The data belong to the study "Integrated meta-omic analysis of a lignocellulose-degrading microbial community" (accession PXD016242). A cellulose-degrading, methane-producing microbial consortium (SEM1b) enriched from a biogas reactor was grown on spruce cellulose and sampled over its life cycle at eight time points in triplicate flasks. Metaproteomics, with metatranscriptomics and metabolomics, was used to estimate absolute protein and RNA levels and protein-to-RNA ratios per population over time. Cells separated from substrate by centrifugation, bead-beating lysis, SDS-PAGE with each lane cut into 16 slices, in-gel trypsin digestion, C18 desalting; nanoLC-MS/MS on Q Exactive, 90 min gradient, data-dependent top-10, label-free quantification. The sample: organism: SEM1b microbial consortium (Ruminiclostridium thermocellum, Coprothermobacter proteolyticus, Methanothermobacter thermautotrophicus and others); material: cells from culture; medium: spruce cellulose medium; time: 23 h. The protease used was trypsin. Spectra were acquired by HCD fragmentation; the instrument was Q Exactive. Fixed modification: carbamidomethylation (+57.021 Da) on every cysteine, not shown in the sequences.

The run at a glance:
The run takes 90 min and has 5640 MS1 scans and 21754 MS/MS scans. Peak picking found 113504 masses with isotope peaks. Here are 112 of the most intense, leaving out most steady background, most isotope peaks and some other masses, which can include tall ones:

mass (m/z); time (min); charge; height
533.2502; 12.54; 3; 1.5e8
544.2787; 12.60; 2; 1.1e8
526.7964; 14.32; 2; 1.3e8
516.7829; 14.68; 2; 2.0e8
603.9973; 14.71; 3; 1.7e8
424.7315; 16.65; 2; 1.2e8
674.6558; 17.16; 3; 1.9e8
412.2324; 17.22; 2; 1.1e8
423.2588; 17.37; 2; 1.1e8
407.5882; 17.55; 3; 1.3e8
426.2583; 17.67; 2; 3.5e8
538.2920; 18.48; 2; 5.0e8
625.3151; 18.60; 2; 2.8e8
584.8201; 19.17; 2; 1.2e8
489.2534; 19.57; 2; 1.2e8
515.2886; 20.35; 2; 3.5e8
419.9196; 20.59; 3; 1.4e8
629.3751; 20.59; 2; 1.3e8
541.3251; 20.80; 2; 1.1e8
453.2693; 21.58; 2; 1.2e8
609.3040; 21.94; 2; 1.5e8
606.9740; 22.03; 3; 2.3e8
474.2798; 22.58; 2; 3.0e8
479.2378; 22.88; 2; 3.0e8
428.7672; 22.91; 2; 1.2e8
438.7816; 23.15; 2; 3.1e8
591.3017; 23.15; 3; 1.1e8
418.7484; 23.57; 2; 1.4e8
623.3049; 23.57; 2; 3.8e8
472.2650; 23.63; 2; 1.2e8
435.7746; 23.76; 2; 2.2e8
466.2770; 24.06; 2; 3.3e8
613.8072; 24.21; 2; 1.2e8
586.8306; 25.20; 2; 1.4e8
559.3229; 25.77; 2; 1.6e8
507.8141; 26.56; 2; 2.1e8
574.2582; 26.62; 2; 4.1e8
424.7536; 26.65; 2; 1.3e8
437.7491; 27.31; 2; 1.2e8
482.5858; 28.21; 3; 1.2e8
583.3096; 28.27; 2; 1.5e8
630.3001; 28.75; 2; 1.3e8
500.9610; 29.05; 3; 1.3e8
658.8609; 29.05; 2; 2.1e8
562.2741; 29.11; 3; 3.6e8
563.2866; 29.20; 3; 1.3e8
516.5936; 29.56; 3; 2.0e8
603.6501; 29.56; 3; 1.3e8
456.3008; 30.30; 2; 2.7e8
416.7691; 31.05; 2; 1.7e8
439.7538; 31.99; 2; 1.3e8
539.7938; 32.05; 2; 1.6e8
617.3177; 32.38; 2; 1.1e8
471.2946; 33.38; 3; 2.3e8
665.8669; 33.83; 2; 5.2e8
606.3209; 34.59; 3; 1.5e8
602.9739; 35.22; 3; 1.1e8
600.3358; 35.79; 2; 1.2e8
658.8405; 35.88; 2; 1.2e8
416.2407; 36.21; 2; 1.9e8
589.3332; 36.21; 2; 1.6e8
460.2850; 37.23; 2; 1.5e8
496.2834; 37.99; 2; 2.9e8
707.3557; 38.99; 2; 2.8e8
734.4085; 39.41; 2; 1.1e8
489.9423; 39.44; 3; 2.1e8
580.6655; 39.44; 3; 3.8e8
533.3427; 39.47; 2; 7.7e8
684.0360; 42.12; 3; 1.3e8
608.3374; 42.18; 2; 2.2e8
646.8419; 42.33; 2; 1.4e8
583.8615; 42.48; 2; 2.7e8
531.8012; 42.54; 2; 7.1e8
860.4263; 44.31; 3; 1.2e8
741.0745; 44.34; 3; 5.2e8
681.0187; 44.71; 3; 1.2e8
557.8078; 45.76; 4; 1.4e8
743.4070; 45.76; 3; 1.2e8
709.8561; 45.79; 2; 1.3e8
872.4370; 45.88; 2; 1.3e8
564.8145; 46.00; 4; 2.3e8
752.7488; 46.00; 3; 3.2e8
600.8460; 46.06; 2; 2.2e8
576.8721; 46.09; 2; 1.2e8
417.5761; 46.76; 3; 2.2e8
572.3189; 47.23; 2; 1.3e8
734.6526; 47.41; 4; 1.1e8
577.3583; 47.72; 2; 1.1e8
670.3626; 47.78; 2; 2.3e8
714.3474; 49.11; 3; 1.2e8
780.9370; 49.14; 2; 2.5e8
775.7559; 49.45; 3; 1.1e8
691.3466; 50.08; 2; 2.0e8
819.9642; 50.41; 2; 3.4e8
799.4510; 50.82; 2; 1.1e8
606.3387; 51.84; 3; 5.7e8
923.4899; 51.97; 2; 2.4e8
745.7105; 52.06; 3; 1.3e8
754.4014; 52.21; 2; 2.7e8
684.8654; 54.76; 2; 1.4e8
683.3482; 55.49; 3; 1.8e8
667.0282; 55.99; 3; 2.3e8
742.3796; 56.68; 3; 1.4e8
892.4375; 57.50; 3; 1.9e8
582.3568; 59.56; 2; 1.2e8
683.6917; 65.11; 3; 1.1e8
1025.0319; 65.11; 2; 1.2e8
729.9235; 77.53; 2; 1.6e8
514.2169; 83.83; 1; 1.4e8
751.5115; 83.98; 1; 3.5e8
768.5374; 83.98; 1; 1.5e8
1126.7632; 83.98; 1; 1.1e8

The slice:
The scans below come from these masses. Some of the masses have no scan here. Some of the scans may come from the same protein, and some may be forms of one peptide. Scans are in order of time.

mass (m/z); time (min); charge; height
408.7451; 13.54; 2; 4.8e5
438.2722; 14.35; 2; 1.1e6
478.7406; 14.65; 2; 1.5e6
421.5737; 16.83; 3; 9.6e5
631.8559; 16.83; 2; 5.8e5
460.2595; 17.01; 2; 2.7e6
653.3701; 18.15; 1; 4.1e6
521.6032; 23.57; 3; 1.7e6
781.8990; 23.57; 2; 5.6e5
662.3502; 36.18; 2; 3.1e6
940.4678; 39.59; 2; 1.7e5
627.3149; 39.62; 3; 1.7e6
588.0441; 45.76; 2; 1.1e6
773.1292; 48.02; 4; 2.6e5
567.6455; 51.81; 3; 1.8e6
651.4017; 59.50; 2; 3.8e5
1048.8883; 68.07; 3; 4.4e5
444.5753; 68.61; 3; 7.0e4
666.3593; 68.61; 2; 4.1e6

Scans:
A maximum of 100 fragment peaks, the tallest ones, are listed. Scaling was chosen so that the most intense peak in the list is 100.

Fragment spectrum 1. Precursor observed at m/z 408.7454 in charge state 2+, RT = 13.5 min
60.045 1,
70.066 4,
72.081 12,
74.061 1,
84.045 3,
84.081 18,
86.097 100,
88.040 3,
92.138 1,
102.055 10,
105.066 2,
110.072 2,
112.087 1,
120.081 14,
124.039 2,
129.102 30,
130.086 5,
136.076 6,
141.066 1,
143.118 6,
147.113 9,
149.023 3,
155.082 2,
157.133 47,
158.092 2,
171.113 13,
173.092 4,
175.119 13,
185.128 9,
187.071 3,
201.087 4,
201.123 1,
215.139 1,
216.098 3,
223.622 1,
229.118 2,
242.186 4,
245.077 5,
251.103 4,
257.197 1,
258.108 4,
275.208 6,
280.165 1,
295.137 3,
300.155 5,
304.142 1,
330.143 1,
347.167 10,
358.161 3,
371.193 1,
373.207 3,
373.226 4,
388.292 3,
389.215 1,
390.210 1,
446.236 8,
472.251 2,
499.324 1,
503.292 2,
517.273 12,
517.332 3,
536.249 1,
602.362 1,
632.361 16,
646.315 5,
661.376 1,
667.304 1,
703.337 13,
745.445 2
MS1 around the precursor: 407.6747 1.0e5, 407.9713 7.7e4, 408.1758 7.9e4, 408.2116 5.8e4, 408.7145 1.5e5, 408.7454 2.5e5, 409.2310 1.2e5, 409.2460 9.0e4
Potential peptides:
1. ALDEIKK [toss-up, 50%]
2. AIDELKK [toss-up, 50%]
From: Riboflavin synthase (ribC, O26237, Methanothermobacter thermautotrophicus)
Assignments (first sequence): {"y1": 147.113, "y2": 275.208, "y3": 388.292, "y4": 517.332, "y5": 632.361, "y6": 745.445, "y6 2+": 373.226, "b2": 185.128, "b3": 300.155, "y1-H2O": 129.102, "y1-NH3": 130.086, "y2-H2O": 257.197, "y4-H2O": 499.324, "a2": 157.133, "int. LD-CO": 201.123, "int. LD": 229.118, "int. IK": 242.186, "int. DE": 245.077, "int. LDE": 358.161, "imm. E-H2O": 84.045, "imm. K-NH3": 84.081, "imm. L/I": 86.097, "imm. D": 88.040, "imm. E": 102.055}
Likely co-fragmented peptide: LGEAVGDR (2+), giving b2 171.113, y1 175.119, y3 347.167, b4 371.193, y4 446.236, y5 517.273, y6 646.315, y7 703.337

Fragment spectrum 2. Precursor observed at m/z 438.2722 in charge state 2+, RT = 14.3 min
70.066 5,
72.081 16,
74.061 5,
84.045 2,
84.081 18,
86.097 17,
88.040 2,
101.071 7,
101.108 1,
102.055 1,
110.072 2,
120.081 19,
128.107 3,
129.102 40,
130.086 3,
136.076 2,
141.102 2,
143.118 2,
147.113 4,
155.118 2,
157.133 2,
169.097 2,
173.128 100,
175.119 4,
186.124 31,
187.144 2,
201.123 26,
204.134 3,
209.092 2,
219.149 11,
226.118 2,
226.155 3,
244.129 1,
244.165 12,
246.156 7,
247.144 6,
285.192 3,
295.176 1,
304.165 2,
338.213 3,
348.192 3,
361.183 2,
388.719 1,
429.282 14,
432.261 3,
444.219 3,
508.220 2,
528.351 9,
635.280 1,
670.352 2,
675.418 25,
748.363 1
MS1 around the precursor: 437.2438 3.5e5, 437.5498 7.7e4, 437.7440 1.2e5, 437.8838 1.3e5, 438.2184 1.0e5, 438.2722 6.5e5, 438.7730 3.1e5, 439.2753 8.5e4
Potential peptides:
1. TVFVGKPK [near certain, 99%]
From: Peptidase M24 (Cthe_0848, A3DDQ4, Acetivibrio thermocellus)
Assignments: {"y1": 147.113, "y2": 244.165, "y4": 429.282, "y5": 528.351, "y6": 675.418, "y6 2+": 338.213, "b2": 201.123, "b3": 348.192, "y1-H2O": 129.102, "y1-NH3": 130.086, "y2-H2O": 226.155, "a1": 74.061, "a2": 173.128, "int. GK": 186.124, "int. VF-CO": 219.149, "int. VF": 247.144, "int. VGK": 285.192, "int. FVG": 304.165, "int. FVGK": 432.261, "imm. P": 70.066, "imm. V": 72.081, "imm. K-NH3": 84.081, "imm. K": 101.108, "imm. F": 120.081}

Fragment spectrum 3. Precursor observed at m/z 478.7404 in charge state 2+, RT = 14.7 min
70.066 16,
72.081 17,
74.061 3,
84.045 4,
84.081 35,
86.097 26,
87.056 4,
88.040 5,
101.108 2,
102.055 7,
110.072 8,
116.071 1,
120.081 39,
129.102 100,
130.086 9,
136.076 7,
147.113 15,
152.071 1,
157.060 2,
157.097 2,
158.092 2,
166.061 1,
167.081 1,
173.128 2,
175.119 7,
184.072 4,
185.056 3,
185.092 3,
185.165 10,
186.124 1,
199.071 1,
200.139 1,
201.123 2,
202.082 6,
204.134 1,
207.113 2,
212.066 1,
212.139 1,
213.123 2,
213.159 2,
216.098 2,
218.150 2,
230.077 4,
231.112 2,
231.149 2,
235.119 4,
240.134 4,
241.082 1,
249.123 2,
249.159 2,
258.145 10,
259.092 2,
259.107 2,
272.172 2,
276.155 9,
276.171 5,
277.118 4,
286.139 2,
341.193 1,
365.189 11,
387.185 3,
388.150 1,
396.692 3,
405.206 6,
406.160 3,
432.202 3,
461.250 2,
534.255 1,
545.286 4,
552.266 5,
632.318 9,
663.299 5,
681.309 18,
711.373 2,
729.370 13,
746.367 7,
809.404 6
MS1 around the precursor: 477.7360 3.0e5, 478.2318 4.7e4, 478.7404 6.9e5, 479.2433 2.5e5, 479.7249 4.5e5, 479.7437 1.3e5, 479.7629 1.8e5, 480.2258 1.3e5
Potential peptides:
1. FKEFEEK [near certain, 99%]
From: Peptidase M24 (Cthe_0848, A3DDQ4, Acetivibrio thermocellus)
Assignments: {"y1": 147.113, "y2": 276.155, "y4": 552.266, "y5": 681.309, "y6": 809.404, "b2": 276.171, "y1-H2O": 129.102, "y1-NH3": 130.086, "y2-H2O": 258.145, "y3-H2O": 387.185, "y4-H2O": 534.255, "y5-H2O": 663.299, "y6-NH3 2+": 396.692, "int. EFE-H2O": 388.150, "int. EFE": 406.160, "imm. E-H2O": 84.045, "imm. K-NH3": 84.081, "imm. K": 101.108, "imm. E": 102.055, "imm. F": 120.081}

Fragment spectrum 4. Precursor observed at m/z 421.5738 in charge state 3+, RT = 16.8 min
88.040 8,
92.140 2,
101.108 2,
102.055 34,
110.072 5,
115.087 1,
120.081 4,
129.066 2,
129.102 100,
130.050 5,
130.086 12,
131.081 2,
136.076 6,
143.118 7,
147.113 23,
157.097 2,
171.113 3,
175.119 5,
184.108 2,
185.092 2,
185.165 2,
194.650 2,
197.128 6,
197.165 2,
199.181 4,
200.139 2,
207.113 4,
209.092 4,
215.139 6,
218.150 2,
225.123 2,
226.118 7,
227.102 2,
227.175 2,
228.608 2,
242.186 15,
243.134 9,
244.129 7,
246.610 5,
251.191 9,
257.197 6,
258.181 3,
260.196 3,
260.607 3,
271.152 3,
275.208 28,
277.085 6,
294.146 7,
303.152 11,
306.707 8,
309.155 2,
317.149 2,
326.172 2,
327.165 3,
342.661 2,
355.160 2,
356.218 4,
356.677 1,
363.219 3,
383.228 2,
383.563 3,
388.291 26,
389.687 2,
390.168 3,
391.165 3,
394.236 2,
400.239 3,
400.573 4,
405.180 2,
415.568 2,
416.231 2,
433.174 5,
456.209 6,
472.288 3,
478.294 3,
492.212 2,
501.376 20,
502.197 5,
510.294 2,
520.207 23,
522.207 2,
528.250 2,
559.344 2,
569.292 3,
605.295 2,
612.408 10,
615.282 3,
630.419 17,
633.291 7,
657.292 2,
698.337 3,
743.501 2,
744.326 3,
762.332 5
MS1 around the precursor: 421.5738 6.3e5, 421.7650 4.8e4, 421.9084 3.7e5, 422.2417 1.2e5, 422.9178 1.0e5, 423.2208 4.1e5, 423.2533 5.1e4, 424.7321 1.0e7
Potential peptides:
1. DKM[+15.9949]ELEIIKK [near certain, 99%]
From: Peptidase M24 (Cthe_0848, A3DDQ4, Acetivibrio thermocellus)
Assignments: {"y1": 147.113, "y2": 275.208, "y3": 388.291, "y3 2+": 194.650, "y4": 501.376, "y4 2+": 251.191, "y5": 630.419, "y6": 743.501, "y8 2+": 510.294, "y9 3+": 383.228, "b2": 244.129, "b3": 391.165, "b4": 520.207, "b4 2+": 260.607, "b5": 633.291, "b5 2+": 317.149, "b6": 762.332, "y1-H2O": 129.102, "y1-NH3": 130.086, "y2-H2O": 257.197, "y2-NH3": 258.181, "y5-H2O": 612.408, "y5-H2O 2+": 306.707, "y8-CH4SO 2+": 478.294, "b2-H2O": 226.118, "b2-NH3": 227.102, "b3-CH4SO": 327.165, "b4-CH4SO": 456.209, "b4-H2O": 502.197, "b5-CH4SO": 569.292, "b5-H2O": 615.282, "b6-CH4SO": 698.337, "b6-H2O": 744.326, "a1": 88.040, "a4": 492.212, "a5": 605.295, "parent-CH4SO 3+": 400.239, "parent-H2O 3+": 415.568, "int. LEI": 356.218, "int. M[+15.9949]EL": 390.168, "int. KM[+15.9949]E": 405.180, "imm. K": 101.108, "imm. E": 102.055, "parent-CH4SO 3+ isotope": 400.573}

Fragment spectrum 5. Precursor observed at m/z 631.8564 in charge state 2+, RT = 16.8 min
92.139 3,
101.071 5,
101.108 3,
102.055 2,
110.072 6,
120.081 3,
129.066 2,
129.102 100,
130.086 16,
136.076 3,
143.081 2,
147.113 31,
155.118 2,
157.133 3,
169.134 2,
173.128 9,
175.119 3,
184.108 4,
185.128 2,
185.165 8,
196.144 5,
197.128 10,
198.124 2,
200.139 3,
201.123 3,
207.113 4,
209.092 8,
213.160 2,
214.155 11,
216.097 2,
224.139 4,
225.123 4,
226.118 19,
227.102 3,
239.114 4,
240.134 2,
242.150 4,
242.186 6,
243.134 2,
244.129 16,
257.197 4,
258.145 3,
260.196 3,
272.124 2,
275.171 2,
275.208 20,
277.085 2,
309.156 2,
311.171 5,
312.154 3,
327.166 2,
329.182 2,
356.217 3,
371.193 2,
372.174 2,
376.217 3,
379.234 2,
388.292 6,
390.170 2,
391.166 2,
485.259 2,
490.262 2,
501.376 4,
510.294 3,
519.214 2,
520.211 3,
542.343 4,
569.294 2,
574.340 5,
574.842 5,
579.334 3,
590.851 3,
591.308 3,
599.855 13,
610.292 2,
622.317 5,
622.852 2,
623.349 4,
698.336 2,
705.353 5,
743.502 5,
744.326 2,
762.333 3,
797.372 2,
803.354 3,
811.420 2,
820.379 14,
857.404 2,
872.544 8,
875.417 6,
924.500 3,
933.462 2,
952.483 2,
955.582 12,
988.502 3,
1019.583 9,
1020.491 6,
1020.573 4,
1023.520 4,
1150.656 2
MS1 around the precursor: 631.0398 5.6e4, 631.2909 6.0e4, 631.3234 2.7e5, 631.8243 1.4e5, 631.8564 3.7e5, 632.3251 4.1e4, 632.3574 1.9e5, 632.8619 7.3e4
Same neutral mass as scan 4, at another charge and at about the same time. Shared peaks include that scan's b4, b6, y1, y2, y3, y4, y6 and y8 2+.
Potential peptides:
1. DKM[+15.9949]ELEIIKK [near certain, 99%]
From: Peptidase M24 (Cthe_0848, A3DDQ4, Acetivibrio thermocellus)
Assignments: {"y1": 147.113, "y2": 275.208, "y3": 388.292, "y4": 501.376, "y6": 743.502, "y7": 872.544, "y8": 1019.583, "y8 2+": 510.294, "y9 2+": 574.340, "b2": 244.129, "b3": 391.166, "b4": 520.211, "b6": 762.333, "b7": 875.417, "b8": 988.502, "y1-H2O": 129.102, "y1-NH3": 130.086, "y2-H2O": 257.197, "y8-CH4SO": 955.582, "y9-CH4SO 2+": 542.343, "b2-H2O": 226.118, "b2-NH3": 227.102, "b3-CH4SO": 327.166, "b5-CH4SO": 569.294, "b6-CH4SO": 698.336, "b6-H2O": 744.326, "b7-CH4SO": 811.420, "b7-H2O": 857.404, "b8-CH4SO": 924.500, "parent-CH4SO 2+": 599.855, "parent-H2O 2+": 622.852, "int. LEI": 356.217, "int. ELE": 372.174, "int. M[+15.9949]EL": 390.170, "int. ELEI": 485.259, "int. M[+15.9949]ELE": 519.214, "imm. K": 101.108, "imm. E": 102.055, "y9 2+ isotope": 574.842}

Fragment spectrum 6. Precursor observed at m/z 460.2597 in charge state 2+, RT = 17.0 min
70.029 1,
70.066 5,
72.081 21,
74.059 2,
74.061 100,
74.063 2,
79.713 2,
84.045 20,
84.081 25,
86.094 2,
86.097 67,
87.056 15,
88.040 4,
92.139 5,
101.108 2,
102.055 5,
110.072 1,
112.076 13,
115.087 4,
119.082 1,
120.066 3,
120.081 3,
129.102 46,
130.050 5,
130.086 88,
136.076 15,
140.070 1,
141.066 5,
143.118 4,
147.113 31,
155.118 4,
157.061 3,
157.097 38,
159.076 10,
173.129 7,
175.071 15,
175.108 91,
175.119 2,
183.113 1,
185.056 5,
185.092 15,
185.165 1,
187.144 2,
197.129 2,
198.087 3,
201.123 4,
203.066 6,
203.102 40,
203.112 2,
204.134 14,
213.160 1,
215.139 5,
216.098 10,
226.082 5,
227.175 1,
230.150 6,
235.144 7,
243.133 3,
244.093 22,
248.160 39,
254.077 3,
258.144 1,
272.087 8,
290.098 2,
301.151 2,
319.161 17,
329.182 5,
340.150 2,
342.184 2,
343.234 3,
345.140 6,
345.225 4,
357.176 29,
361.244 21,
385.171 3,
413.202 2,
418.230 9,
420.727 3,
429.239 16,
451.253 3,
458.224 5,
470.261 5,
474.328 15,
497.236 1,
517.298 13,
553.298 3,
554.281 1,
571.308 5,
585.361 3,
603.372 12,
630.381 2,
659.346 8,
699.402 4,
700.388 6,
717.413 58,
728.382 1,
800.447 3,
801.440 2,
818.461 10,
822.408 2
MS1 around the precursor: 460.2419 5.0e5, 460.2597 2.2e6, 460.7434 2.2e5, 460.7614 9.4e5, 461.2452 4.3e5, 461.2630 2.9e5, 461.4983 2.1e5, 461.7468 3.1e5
Potential peptides:
1. TTNELLTK [near certain, 99%]
From: Toxic anion resistance family protein (Cst_c05840, L7VM90, Thermoclostridium stercorarium)
Assignments: {"y1": 147.113, "y2": 248.160, "y3": 361.244, "y4": 474.328, "y5": 603.372, "y6": 717.413, "y7": 818.461, "b2": 203.102, "y1-H2O": 129.102, "y1-NH3": 130.086, "y2-H2O": 230.150, "y3-H2O": 343.234, "y5-H2O": 585.361, "y6-H2O": 699.402, "y6-NH3": 700.388, "y7-H2O": 800.447, "y7-NH3": 801.440, "b2-H2O": 185.092, "a1": 74.061, "a2": 175.108, "parent-H2O 2+": 451.253, "int. LT-CO": 187.144, "int. LT-H2O": 197.129, "int. TN-H2O": 198.087, "int. LT": 215.139, "int. TN": 216.098, "int. NE-H2O": 226.082, "int. LL": 227.175, "int. EL": 243.133, "int. NE": 244.093, "int. TNE": 345.140, "int. NEL": 357.176, "int. TNEL": 458.224, "int. NELL": 470.261, "imm. E-H2O": 84.045, "imm. K-NH3": 84.081, "imm. L/I": 86.097, "imm. N": 87.056, "imm. K": 101.108, "imm. E": 102.055}

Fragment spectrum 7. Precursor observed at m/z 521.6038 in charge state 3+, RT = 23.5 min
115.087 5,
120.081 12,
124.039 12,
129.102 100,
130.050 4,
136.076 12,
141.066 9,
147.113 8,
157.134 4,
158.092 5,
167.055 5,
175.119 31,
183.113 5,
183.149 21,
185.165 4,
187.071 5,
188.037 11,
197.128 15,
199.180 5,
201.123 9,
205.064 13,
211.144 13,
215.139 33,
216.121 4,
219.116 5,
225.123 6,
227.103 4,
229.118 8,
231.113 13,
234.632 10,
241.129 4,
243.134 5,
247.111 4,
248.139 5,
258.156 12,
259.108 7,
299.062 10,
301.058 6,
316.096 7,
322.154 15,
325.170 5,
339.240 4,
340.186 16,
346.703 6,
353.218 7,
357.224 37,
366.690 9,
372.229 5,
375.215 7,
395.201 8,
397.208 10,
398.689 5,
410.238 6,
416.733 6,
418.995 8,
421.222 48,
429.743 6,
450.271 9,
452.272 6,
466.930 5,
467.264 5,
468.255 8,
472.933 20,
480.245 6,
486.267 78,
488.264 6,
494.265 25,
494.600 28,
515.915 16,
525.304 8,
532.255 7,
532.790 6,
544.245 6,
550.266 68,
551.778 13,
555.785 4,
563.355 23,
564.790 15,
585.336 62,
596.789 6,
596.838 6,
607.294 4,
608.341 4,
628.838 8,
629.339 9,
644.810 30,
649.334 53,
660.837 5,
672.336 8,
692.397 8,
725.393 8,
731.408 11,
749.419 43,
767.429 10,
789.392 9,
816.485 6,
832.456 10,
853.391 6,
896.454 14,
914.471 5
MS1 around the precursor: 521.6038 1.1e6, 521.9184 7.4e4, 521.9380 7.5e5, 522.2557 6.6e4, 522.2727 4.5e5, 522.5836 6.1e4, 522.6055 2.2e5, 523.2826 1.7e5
Potential peptides:
1. ELKPLEGM[+15.9949]VEVM[+15.9949]R [near certain, 99%]
From: Peptidase M24 (Cthe_0848, A3DDQ4, Acetivibrio thermocellus)
Assignments: {"y1": 175.119, "y2": 322.154, "y3": 421.222, "y4": 550.266, "y5": 649.334, "y5 2+": 325.170, "y6 2+": 398.689, "y7": 853.391, "y10 2+": 596.789, "y11 2+": 660.837, "b2": 243.134, "b7": 767.429, "b8": 914.471, "y1-NH3": 158.092, "y2-CH4SO": 258.156, "y3-CH4SO": 357.224, "y4-CH4SO": 486.267, "y4-H2O": 532.255, "y5-CH4SO": 585.336, "y6-CH4SO 2+": 366.690, "y7-CH4SO": 789.392, "y10-CH4SO 2+": 564.790, "y11-CH4SO 2+": 628.838, "b2-H2O": 225.123, "b3-H2O": 353.218, "b4-H2O": 450.271, "b5-H2O": 563.355, "b6-H2O": 692.397, "b6-H2O 2+": 346.703, "b7-H2O": 749.419, "b7-H2O 2+": 375.215, "b8-H2O": 896.454, "a2": 215.139, "int. LKP": 339.240, "int. PLE": 340.186, "int. PLEG": 397.208, "int. PLEGM[+15.9949]": 544.245, "y11-CH4SO 2+ isotope": 629.339}

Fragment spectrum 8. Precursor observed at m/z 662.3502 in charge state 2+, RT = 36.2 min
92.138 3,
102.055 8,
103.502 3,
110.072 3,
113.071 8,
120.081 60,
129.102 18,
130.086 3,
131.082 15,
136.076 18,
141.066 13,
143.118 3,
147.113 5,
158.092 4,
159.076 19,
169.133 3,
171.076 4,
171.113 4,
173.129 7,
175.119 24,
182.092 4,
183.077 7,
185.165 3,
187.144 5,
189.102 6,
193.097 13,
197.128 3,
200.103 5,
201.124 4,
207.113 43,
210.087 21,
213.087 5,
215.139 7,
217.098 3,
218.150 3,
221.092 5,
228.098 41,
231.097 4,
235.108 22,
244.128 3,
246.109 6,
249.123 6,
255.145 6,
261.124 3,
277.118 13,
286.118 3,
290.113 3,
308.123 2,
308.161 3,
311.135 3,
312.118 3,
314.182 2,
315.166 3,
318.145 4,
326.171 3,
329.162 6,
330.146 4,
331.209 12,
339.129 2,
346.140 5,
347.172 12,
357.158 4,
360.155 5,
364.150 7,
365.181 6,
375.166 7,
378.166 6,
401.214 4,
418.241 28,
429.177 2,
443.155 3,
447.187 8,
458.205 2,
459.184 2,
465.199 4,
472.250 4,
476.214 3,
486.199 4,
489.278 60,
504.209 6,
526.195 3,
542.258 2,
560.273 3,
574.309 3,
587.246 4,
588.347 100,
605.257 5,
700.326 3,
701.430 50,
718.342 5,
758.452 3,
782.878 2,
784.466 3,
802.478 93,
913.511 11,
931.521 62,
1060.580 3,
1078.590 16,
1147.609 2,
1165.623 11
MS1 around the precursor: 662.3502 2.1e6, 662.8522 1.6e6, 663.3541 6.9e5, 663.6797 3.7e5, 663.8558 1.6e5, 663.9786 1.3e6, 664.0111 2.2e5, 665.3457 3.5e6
Potential peptides:
1. GTSFETIVASGVR [near certain, 99%]
From: Peptidase M24 (Cthe_0848, A3DDQ4, Acetivibrio thermocellus)
Assignments: {"y1": 175.119, "y3": 331.209, "y4": 418.241, "y5": 489.278, "y6": 588.347, "y7": 701.430, "y8": 802.478, "y9": 931.521, "y10": 1078.590, "y11": 1165.623, "b2": 159.076, "b3": 246.109, "y1-NH3": 158.092, "y3-NH3": 314.182, "y4-NH3": 401.214, "y5-NH3": 472.250, "y8-H2O": 784.466, "y9-H2O": 913.511, "y10-H2O": 1060.580, "y11-H2O": 1147.609, "y11-H2O 2+": 574.309, "b2-H2O": 141.066, "b3-H2O": 228.098, "b4-H2O": 375.166, "b5-H2O": 504.209, "b6-H2O": 605.257, "b7-H2O": 718.342, "a2": 131.082, "int. VA-CO": 143.118, "int. VA": 171.113, "int. TI-CO": 187.144, "int. TI-H2O": 197.128, "int. SF-CO": 207.113, "int. ET-H2O": 213.087, "int. TI": 215.139, "int. SF-H2O": 217.098, "int. ET": 231.097, "int. SF": 235.108, "int. SGV": 244.128, "int. FE-CO": 249.123, "int. FE": 277.118, "int. VASG": 315.166, "int. SFE-H2O": 346.140, "int. FET-H2O": 360.155, "int. SFE": 364.150, "int. FET": 378.166, "int. TSFE": 465.199, "imm. E": 102.055, "imm. F": 120.081}

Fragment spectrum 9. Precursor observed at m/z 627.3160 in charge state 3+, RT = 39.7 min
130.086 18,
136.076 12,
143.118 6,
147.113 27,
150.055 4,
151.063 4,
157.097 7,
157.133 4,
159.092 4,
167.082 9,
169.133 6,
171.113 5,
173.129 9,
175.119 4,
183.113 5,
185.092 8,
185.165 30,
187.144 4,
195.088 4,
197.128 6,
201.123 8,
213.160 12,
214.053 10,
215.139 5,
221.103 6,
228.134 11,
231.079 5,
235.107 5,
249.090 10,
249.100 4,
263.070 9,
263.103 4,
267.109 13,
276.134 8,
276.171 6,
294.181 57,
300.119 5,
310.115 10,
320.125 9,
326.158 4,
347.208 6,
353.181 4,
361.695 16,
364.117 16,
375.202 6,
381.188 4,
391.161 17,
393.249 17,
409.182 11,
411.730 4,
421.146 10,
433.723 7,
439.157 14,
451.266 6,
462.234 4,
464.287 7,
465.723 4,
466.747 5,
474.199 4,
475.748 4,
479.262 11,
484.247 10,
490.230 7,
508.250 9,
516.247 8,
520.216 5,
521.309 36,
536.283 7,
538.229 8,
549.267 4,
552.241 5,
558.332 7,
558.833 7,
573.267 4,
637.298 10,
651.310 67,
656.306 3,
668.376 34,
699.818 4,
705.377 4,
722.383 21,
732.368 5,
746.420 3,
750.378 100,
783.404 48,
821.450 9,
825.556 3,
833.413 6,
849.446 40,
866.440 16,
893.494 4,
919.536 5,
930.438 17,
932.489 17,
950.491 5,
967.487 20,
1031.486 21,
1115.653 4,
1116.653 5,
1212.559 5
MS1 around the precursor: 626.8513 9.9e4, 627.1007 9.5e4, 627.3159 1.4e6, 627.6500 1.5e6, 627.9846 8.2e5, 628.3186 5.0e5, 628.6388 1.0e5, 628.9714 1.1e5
Potential peptides:
1. VIEHGDVVTM[+15.9949]DFGAVFK [near certain, 99%]
From: Peptidase M24 (Cthe_0848, A3DDQ4, Acetivibrio thermocellus)
Assignments: {"y1": 147.113, "y2": 294.181, "y3": 393.249, "y3 2+": 197.128, "y4": 464.287, "y5": 521.309, "y6": 668.376, "y7": 783.404, "y8": 930.438, "y8 2+": 465.723, "y9": 1031.486, "y9 2+": 516.247, "b2": 213.160, "b4": 479.262, "b5": 536.283, "b6": 651.310, "b6 2+": 326.158, "b7": 750.378, "b8": 849.446, "b9": 950.491, "b9 2+": 475.748, "b10 2+": 549.267, "b11": 1212.559, "y1-NH3": 130.086, "y2-H2O": 276.171, "y8-CH4SO": 866.440, "y8-CH4SO 2+": 433.723, "y9-CH4SO": 967.487, "y9-CH4SO 2+": 484.247, "b7-H2O": 732.368, "b9-H2O": 932.489, "b9-H2O 2+": 466.747, "b13-H2O 2+": 699.818, "a2": 185.165, "a4": 451.266, "a7": 722.383, "a8": 821.450, "int. AV-CO": 143.118, "int. AV": 171.113, "int. VT-CO": 173.129, "int. VT-H2O": 183.113, "int. HG": 195.088, "int. VT": 201.123, "int. GAV": 228.134, "int. TM[+15.9949]-H2O": 231.079, "int. DF-CO": 235.107, "int. TM[+15.9949]": 249.090, "int. EH-H2O": 249.100, "int. M[+15.9949]D": 263.070, "int. DF": 263.103, "int. EH": 267.109, "int. FGA": 276.134, "int. HGD": 310.115, "int. DFG": 320.125, "int. TM[+15.9949]D": 364.117, "int. FGAV": 375.202, "int. DFGA": 391.161, "int. HGDV": 409.182, "int. EHGD": 439.157}

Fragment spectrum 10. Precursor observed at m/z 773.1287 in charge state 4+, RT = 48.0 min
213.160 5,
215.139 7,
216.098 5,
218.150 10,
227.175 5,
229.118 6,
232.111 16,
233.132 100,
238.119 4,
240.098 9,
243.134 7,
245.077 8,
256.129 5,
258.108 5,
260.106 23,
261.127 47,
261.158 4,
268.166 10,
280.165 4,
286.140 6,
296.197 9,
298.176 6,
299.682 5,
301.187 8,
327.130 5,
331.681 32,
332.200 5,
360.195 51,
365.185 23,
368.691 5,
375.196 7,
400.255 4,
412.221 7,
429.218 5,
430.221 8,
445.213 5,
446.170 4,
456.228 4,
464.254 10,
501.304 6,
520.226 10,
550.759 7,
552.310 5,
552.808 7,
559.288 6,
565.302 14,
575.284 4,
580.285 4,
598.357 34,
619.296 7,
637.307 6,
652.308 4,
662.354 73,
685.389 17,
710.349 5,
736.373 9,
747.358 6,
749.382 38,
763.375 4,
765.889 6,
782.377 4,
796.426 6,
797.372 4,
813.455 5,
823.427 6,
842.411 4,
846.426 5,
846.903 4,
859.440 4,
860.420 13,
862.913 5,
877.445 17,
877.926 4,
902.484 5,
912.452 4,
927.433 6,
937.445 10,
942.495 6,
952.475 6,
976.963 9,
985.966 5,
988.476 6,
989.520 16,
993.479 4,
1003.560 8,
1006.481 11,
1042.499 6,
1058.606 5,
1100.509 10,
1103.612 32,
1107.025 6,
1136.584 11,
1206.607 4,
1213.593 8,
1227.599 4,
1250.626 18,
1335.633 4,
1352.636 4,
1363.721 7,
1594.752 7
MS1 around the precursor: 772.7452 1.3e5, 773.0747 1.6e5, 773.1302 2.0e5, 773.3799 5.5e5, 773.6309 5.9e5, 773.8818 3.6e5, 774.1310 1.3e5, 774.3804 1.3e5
Potential peptides:
1. M[+15.9949]IVCVGEDEVIKHVEESLEQSPTVM[+15.9949]AK [near certain, 99%]
From: AMP-dependent synthetase and ligase (Cthe_0551, A3DCV8, Acetivibrio thermocellus)
Assignments: {"y2": 218.150, "y3": 365.185, "y4": 464.254, "y5": 565.302, "y6": 662.354, "y6 2+": 331.681, "y7": 749.382, "y7 2+": 375.196, "y8": 877.445, "y9": 1006.481, "y11": 1206.607, "y14 2+": 782.377, "y26 4+": 736.373, "b2": 261.127, "b3": 360.195, "b4": 520.226, "b5": 619.296, "b15 2+": 877.926, "b17 2+": 985.966, "b18 2+": 1042.499, "b19 2+": 1107.025, "y3-CH4SO": 301.187, "y4-CH4SO": 400.255, "y5-CH4SO": 501.304, "y6-CH4SO": 598.357, "y6-CH4SO 2+": 299.682, "y7-CH4SO": 685.389, "y8-H2O": 859.440, "y8-NH3": 860.420, "y8-H2O 2+": 430.221, "y9-CH4SO": 942.495, "y9-H2O": 988.476, "y22-NH3 2+": 1227.599, "b3-CH4SO": 296.197, "b4-CH4SO": 456.228, "b17-H2O 2+": 976.963, "a2": 233.132, "a3": 332.200, "int. IV": 213.160, "int. LE-CO": 215.139, "int. QS": 216.098, "int. EV": 229.118, "int. VC-CO": 232.111, "int. EQ-H2O": 240.098, "int. LE": 243.134, "int. ED": 245.077, "int. EQ": 258.108, "int. VC": 260.106, "int. PTV-H2O": 280.165, "int. VGE": 286.140, "int. PTV": 298.176, "int. PTVM[+15.9949]": 445.213, "int. CVGE": 446.170}

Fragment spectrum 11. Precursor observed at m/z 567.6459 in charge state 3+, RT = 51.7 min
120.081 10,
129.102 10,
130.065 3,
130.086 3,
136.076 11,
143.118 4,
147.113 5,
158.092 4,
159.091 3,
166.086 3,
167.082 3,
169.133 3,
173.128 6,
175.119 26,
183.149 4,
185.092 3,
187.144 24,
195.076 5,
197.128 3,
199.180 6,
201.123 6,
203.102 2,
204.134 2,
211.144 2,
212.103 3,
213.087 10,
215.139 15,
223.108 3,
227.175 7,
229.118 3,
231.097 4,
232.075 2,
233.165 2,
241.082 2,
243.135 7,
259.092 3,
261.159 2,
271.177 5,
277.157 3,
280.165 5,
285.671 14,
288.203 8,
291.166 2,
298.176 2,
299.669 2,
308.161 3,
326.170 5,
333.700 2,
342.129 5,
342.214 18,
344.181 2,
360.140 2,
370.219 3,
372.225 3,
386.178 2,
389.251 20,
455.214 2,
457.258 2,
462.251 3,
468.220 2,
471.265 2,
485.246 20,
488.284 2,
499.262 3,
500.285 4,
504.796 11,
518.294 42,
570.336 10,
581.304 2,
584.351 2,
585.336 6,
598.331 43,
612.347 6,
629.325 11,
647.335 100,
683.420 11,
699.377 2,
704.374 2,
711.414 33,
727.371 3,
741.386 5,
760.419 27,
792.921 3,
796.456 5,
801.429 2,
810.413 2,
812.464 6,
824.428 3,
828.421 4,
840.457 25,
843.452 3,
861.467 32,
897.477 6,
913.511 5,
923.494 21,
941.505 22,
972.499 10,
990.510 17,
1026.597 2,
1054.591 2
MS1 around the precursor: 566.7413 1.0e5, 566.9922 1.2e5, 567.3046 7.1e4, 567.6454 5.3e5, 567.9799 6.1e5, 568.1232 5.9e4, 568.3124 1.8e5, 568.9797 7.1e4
Potential peptides:
1. VNRDLIETIEETLR [near certain, 99%]
From: Toxic anion resistance family protein (Cst_c05840, L7VM90, Thermoclostridium stercorarium)
Assignments: {"y1": 175.119, "y2": 288.203, "y3": 389.251, "y4": 518.294, "y5": 647.335, "y6": 760.419, "y7": 861.467, "y8": 990.510, "y13 2+": 801.429, "b3": 370.219, "b4": 485.246, "b5": 598.331, "b5 2+": 299.669, "b6": 711.414, "b7": 840.457, "b8": 941.505, "b9": 1054.591, "y1-NH3": 158.092, "y2-NH3": 271.177, "y3-NH3": 372.225, "y4-H2O": 500.285, "y5-H2O": 629.325, "y7-H2O": 843.452, "y8-H2O": 972.499, "y13-NH3 2+": 792.921, "b4-NH3": 468.220, "b5-NH3": 581.304, "b8-H2O": 923.494, "b8-H2O 2+": 462.251, "a5": 570.336, "a6": 683.420, "a7": 812.464, "a8": 913.511, "a9": 1026.597, "int. TI-CO": 187.144, "int. TI-H2O": 197.128, "int. LI-CO": 199.180, "int. DL-CO": 201.123, "int. ET-CO": 203.102, "int. ET-H2O": 213.087, "int. TI": 215.139, "int. LI": 227.175, "int. DL": 229.118, "int. ET": 231.097, "int. EE-H2O": 241.082, "int. IE": 243.135, "int. EE": 259.092, "int. IET-H2O": 326.170, "int. EET-H2O": 342.129, "int. IET": 344.181, "int. EET": 360.140, "int. NRD": 386.178, "int. NRDL": 499.262}

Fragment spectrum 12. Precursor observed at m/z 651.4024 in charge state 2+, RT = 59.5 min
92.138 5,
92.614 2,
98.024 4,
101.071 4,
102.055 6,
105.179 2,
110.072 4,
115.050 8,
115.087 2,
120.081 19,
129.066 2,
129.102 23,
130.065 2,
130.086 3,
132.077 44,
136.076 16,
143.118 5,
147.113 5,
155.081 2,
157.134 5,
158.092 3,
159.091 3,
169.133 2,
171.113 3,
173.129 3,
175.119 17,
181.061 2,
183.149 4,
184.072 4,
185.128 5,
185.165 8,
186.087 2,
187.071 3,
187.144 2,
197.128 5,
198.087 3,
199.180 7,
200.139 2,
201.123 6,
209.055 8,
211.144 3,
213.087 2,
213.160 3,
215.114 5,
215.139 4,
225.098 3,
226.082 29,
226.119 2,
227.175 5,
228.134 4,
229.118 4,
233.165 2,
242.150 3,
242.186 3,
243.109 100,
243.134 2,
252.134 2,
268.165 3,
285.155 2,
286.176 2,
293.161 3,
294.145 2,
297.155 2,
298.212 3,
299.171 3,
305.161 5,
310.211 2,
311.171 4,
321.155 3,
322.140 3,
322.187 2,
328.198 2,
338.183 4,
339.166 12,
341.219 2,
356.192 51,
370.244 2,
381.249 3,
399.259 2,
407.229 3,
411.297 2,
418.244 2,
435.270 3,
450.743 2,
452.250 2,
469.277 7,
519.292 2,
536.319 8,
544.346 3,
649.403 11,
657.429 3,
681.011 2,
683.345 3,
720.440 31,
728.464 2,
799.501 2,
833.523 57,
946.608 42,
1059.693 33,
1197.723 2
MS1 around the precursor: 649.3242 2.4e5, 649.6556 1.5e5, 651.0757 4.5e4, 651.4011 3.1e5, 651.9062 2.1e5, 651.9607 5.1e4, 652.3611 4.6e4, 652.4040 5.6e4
Potential peptides:
1. NQIIIAITLFR [near certain, 99%]
From: Toxic anion resistance family protein (Cst_c05840, L7VM90, Thermoclostridium stercorarium)
Assignments: {"y1": 175.119, "y2": 322.187, "y3": 435.270, "y4": 536.319, "y5": 649.403, "y6": 720.440, "y7": 833.523, "y8": 946.608, "y9": 1059.693, "b2": 243.109, "b3": 356.192, "b4": 469.277, "y1-NH3": 158.092, "y2-NH3": 305.161, "y3-NH3": 418.244, "y4-NH3": 519.292, "b2-H2O": 225.098, "b2-NH3": 226.082, "b3-H2O": 338.183, "b3-NH3": 339.166, "b4-NH3": 452.250, "a2": 215.114, "a3": 328.198, "int. IA-CO": 157.134, "int. IA": 185.128, "int. IT-CO": 187.144, "int. IT-H2O": 197.128, "int. II-CO": 199.180, "int. IT": 215.139, "int. II": 227.175, "int. QI": 242.150, "int. AIT-H2O": 268.165, "int. AIT": 286.176, "int. IIA": 298.212, "int. IAIT": 399.259, "int. IIIA": 411.297, "imm. Q": 101.071, "imm. F": 120.081}

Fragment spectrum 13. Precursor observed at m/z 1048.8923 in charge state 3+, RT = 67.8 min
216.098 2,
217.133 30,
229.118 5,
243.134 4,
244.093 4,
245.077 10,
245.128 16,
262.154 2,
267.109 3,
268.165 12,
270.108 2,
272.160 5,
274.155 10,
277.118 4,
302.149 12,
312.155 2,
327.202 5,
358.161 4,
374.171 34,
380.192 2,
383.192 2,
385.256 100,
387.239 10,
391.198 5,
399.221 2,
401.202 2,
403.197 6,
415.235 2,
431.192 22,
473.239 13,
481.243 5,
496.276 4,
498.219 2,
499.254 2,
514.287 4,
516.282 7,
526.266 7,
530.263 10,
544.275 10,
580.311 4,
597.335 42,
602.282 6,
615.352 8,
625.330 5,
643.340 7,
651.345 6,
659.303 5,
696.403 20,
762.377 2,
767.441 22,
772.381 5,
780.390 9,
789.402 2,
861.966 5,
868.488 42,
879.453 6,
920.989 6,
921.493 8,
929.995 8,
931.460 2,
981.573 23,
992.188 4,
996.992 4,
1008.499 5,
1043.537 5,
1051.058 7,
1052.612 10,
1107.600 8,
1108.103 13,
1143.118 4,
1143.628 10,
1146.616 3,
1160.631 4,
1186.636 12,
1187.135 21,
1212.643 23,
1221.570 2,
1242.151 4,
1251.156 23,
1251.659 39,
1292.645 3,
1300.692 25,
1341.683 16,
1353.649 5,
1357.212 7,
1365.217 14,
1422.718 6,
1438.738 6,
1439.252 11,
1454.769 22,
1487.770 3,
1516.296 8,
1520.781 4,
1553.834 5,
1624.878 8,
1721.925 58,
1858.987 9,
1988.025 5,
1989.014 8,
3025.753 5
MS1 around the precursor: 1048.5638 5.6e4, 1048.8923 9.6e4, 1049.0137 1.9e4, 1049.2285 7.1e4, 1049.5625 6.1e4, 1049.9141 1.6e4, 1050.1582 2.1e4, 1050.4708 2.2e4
Potential peptides:
1. IGPFEVESALLEHPAVLECAITAVPDPIR picked at isotope +1 [near certain, 99%]
From: AMP-dependent synthetase and ligase (Cthe_0551, A3DCV8, Acetivibrio thermocellus)
Assignments: {"y3": 385.256, "y5": 597.335, "y6": 696.403, "y7": 767.441, "y8": 868.488, "y9": 981.573, "y10": 1052.612, "y11": 1212.643, "y12": 1341.683, "y13": 1454.769, "y14": 1553.834, "y15": 1624.878, "y16": 1721.925, "y17": 1858.987, "y17 2+": 929.995, "y18": 1988.025, "y19 2+": 1051.058, "y20 2+": 1107.600, "y21 2+": 1143.118, "y22 2+": 1186.636, "y23 2+": 1251.156, "y24 2+": 1300.692, "y25 2+": 1365.217, "y26 2+": 1438.738, "b3": 268.165, "b4": 415.235, "b5": 544.275, "b6": 643.340, "b7": 772.381, "b10": 1043.537, "b13": 1422.718, "y5-NH3": 580.311, "y17-H2O 2+": 920.989, "y23-H2O 2+": 1242.151, "b5-H2O": 526.266, "b6-H2O": 625.330, "a4": 387.239, "a5": 516.282, "a6": 615.352, "int. PF-CO": 217.133, "int. EV": 229.118, "int. LE": 243.134, "int. PF": 245.128, "int. EH": 267.109, "int. SAL": 272.160, "int. FE": 277.118, "int. GPF": 302.149, "int. VPD": 312.155, "int. EVE": 358.161, "int. PFE": 374.171, "int. LEH": 380.192, "int. AVPD": 383.192, "int. ESAL": 401.202, "int. GPFE": 431.192, "int. PFEV": 473.239, "int. PFEVE": 602.282, "y17-H2O 2+ isotope": 921.493, "y20 2+ isotope": 1108.103, "y21 2+ isotope": 1143.628, "y22 2+ isotope": 1187.135, "y23 2+ isotope": 1251.659, "y26 2+ isotope": 1439.252, "y18 isotope": 1989.014}

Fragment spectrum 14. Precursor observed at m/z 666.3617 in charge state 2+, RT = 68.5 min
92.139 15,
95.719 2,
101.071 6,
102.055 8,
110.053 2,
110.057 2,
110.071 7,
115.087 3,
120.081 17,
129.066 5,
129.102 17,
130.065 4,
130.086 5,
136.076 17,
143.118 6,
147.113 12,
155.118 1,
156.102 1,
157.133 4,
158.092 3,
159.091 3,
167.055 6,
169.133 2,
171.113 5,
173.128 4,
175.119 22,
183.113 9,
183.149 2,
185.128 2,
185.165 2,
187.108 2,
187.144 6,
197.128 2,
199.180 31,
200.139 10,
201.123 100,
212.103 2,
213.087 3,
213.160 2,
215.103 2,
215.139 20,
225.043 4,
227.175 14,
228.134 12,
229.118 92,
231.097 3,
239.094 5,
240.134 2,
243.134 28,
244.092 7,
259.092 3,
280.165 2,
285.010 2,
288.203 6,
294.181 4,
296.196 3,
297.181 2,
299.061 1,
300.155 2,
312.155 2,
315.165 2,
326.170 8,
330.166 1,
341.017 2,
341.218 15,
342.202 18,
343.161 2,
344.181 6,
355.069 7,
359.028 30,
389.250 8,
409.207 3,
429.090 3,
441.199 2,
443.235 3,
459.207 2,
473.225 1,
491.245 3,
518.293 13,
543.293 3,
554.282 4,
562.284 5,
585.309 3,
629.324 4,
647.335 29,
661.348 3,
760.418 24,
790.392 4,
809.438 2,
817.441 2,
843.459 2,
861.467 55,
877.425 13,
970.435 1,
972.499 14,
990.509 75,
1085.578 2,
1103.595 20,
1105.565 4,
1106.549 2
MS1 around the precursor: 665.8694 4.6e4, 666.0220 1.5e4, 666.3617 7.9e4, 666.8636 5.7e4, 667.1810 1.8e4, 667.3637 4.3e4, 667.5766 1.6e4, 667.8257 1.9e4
Relative to scan 11, this peptide measures about 369.21 Da lighter. Recurring here: that scan's y1, y2, y3, y4, y5, y6, y7 and y8. Moved by the same mass: scan 11's b5 to 229.118 (b2 here), b6 to 342.202 (b3 here).
Potential peptides:
1. DLIETIEETLR [very likely, 90%]
From: Toxic anion resistance family protein (Cst_c05840, L7VM90, Thermoclostridium stercorarium)
Assignments: {"y1": 175.119, "y2": 288.203, "y3": 389.250, "y4": 518.293, "y5": 647.335, "y6": 760.418, "y7": 861.467, "y8": 990.509, "y9": 1103.595, "b2": 229.118, "b3": 342.202, "y1-NH3": 158.092, "y5-H2O": 629.324, "y5-H2O 2+": 315.165, "y7-H2O": 843.459, "y8-H2O": 972.499, "y9-H2O": 1085.578, "y9-H2O 2+": 543.293, "b5-H2O": 554.282, "a2": 201.123, "int. TI-CO": 187.144, "int. TI-H2O": 197.128, "int. LI-CO": 199.180, "int. ET-H2O": 213.087, "int. TI": 215.139, "int. LI": 227.175, "int. ET": 231.097, "int. IE": 243.134, "int. EE": 259.092, "int. IET-H2O": 326.170, "int. IET": 344.181, "int. ETIE": 473.225, "imm. E": 102.055}

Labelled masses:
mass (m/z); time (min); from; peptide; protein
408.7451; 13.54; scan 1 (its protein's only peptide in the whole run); ALDEIKK (I or L uncertain); ribC (rests on one peptide)
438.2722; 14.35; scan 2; TVFVGKPK; Peptidase M24 (A3DDQ4)
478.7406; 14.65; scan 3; FKEFEEK; Peptidase M24 (A3DDQ4)
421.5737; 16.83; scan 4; DKM[+15.9949]ELEIIKK; Peptidase M24 (A3DDQ4)
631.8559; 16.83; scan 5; DKM[+15.9949]ELEIIKK; Peptidase M24 (A3DDQ4)
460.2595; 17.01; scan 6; TTNELLTK; Toxic anion resistance family protein (L7VM90)
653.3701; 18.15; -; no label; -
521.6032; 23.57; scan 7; ELKPLEGM[+15.9949]VEVM[+15.9949]R; Peptidase M24 (A3DDQ4)
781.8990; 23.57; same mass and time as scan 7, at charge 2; ELKPLEGM[+15.9949]VEVM[+15.9949]R; Peptidase M24 (A3DDQ4)
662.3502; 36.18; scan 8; GTSFETIVASGVR; Peptidase M24 (A3DDQ4)
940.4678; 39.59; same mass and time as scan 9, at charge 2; VIEHGDVVTM[+15.9949]DFGAVFK; Peptidase M24 (A3DDQ4)
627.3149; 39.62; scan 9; VIEHGDVVTM[+15.9949]DFGAVFK; Peptidase M24 (A3DDQ4)
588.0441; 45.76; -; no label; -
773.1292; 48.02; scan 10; M[+15.9949]IVCVGEDEVIKHVEESLEQSPTVM[+15.9949]AK; AMP-dependent synthetase and ligase (A3DCV8)
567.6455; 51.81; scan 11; VNRDLIETIEETLR; Toxic anion resistance family protein (L7VM90)
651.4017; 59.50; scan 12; NQIIIAITLFR; Toxic anion resistance family protein (L7VM90)
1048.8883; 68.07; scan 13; IGPFEVESALLEHPAVLECAITAVPDPIR picked at isotope +1; AMP-dependent synthetase and ligase (A3DCV8)
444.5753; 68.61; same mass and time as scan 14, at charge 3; DLIETIEETLR; Toxic anion resistance family protein (L7VM90)
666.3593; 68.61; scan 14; DLIETIEETLR; Toxic anion resistance family protein (L7VM90)

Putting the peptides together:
- Scans 2, 3, 4, 5, 7, 8 and 9: 6 peptides of Peptidase M24 (Cthe_0848, A3DDQ4, Acetivibrio thermocellus). These scans cover residues 108-114, 119-131, 135-144, 184-196, 208-224 and 233-240 of its 359 residues.
- Scans 6, 11, 12 and 14: 4 peptides of Toxic anion resistance family protein (Cst_c05840, L7VM90, Thermoclostridium stercorarium). These scans cover residues 264-274, 288-295 and 324-337 of its 370 residues.
- Scans 10 and 13: 2 peptides of AMP-dependent synthetase and ligase (Cthe_0551, A3DCV8, Acetivibrio thermocellus). These scans cover residues 135-161 and 458-486 of its 554 residues.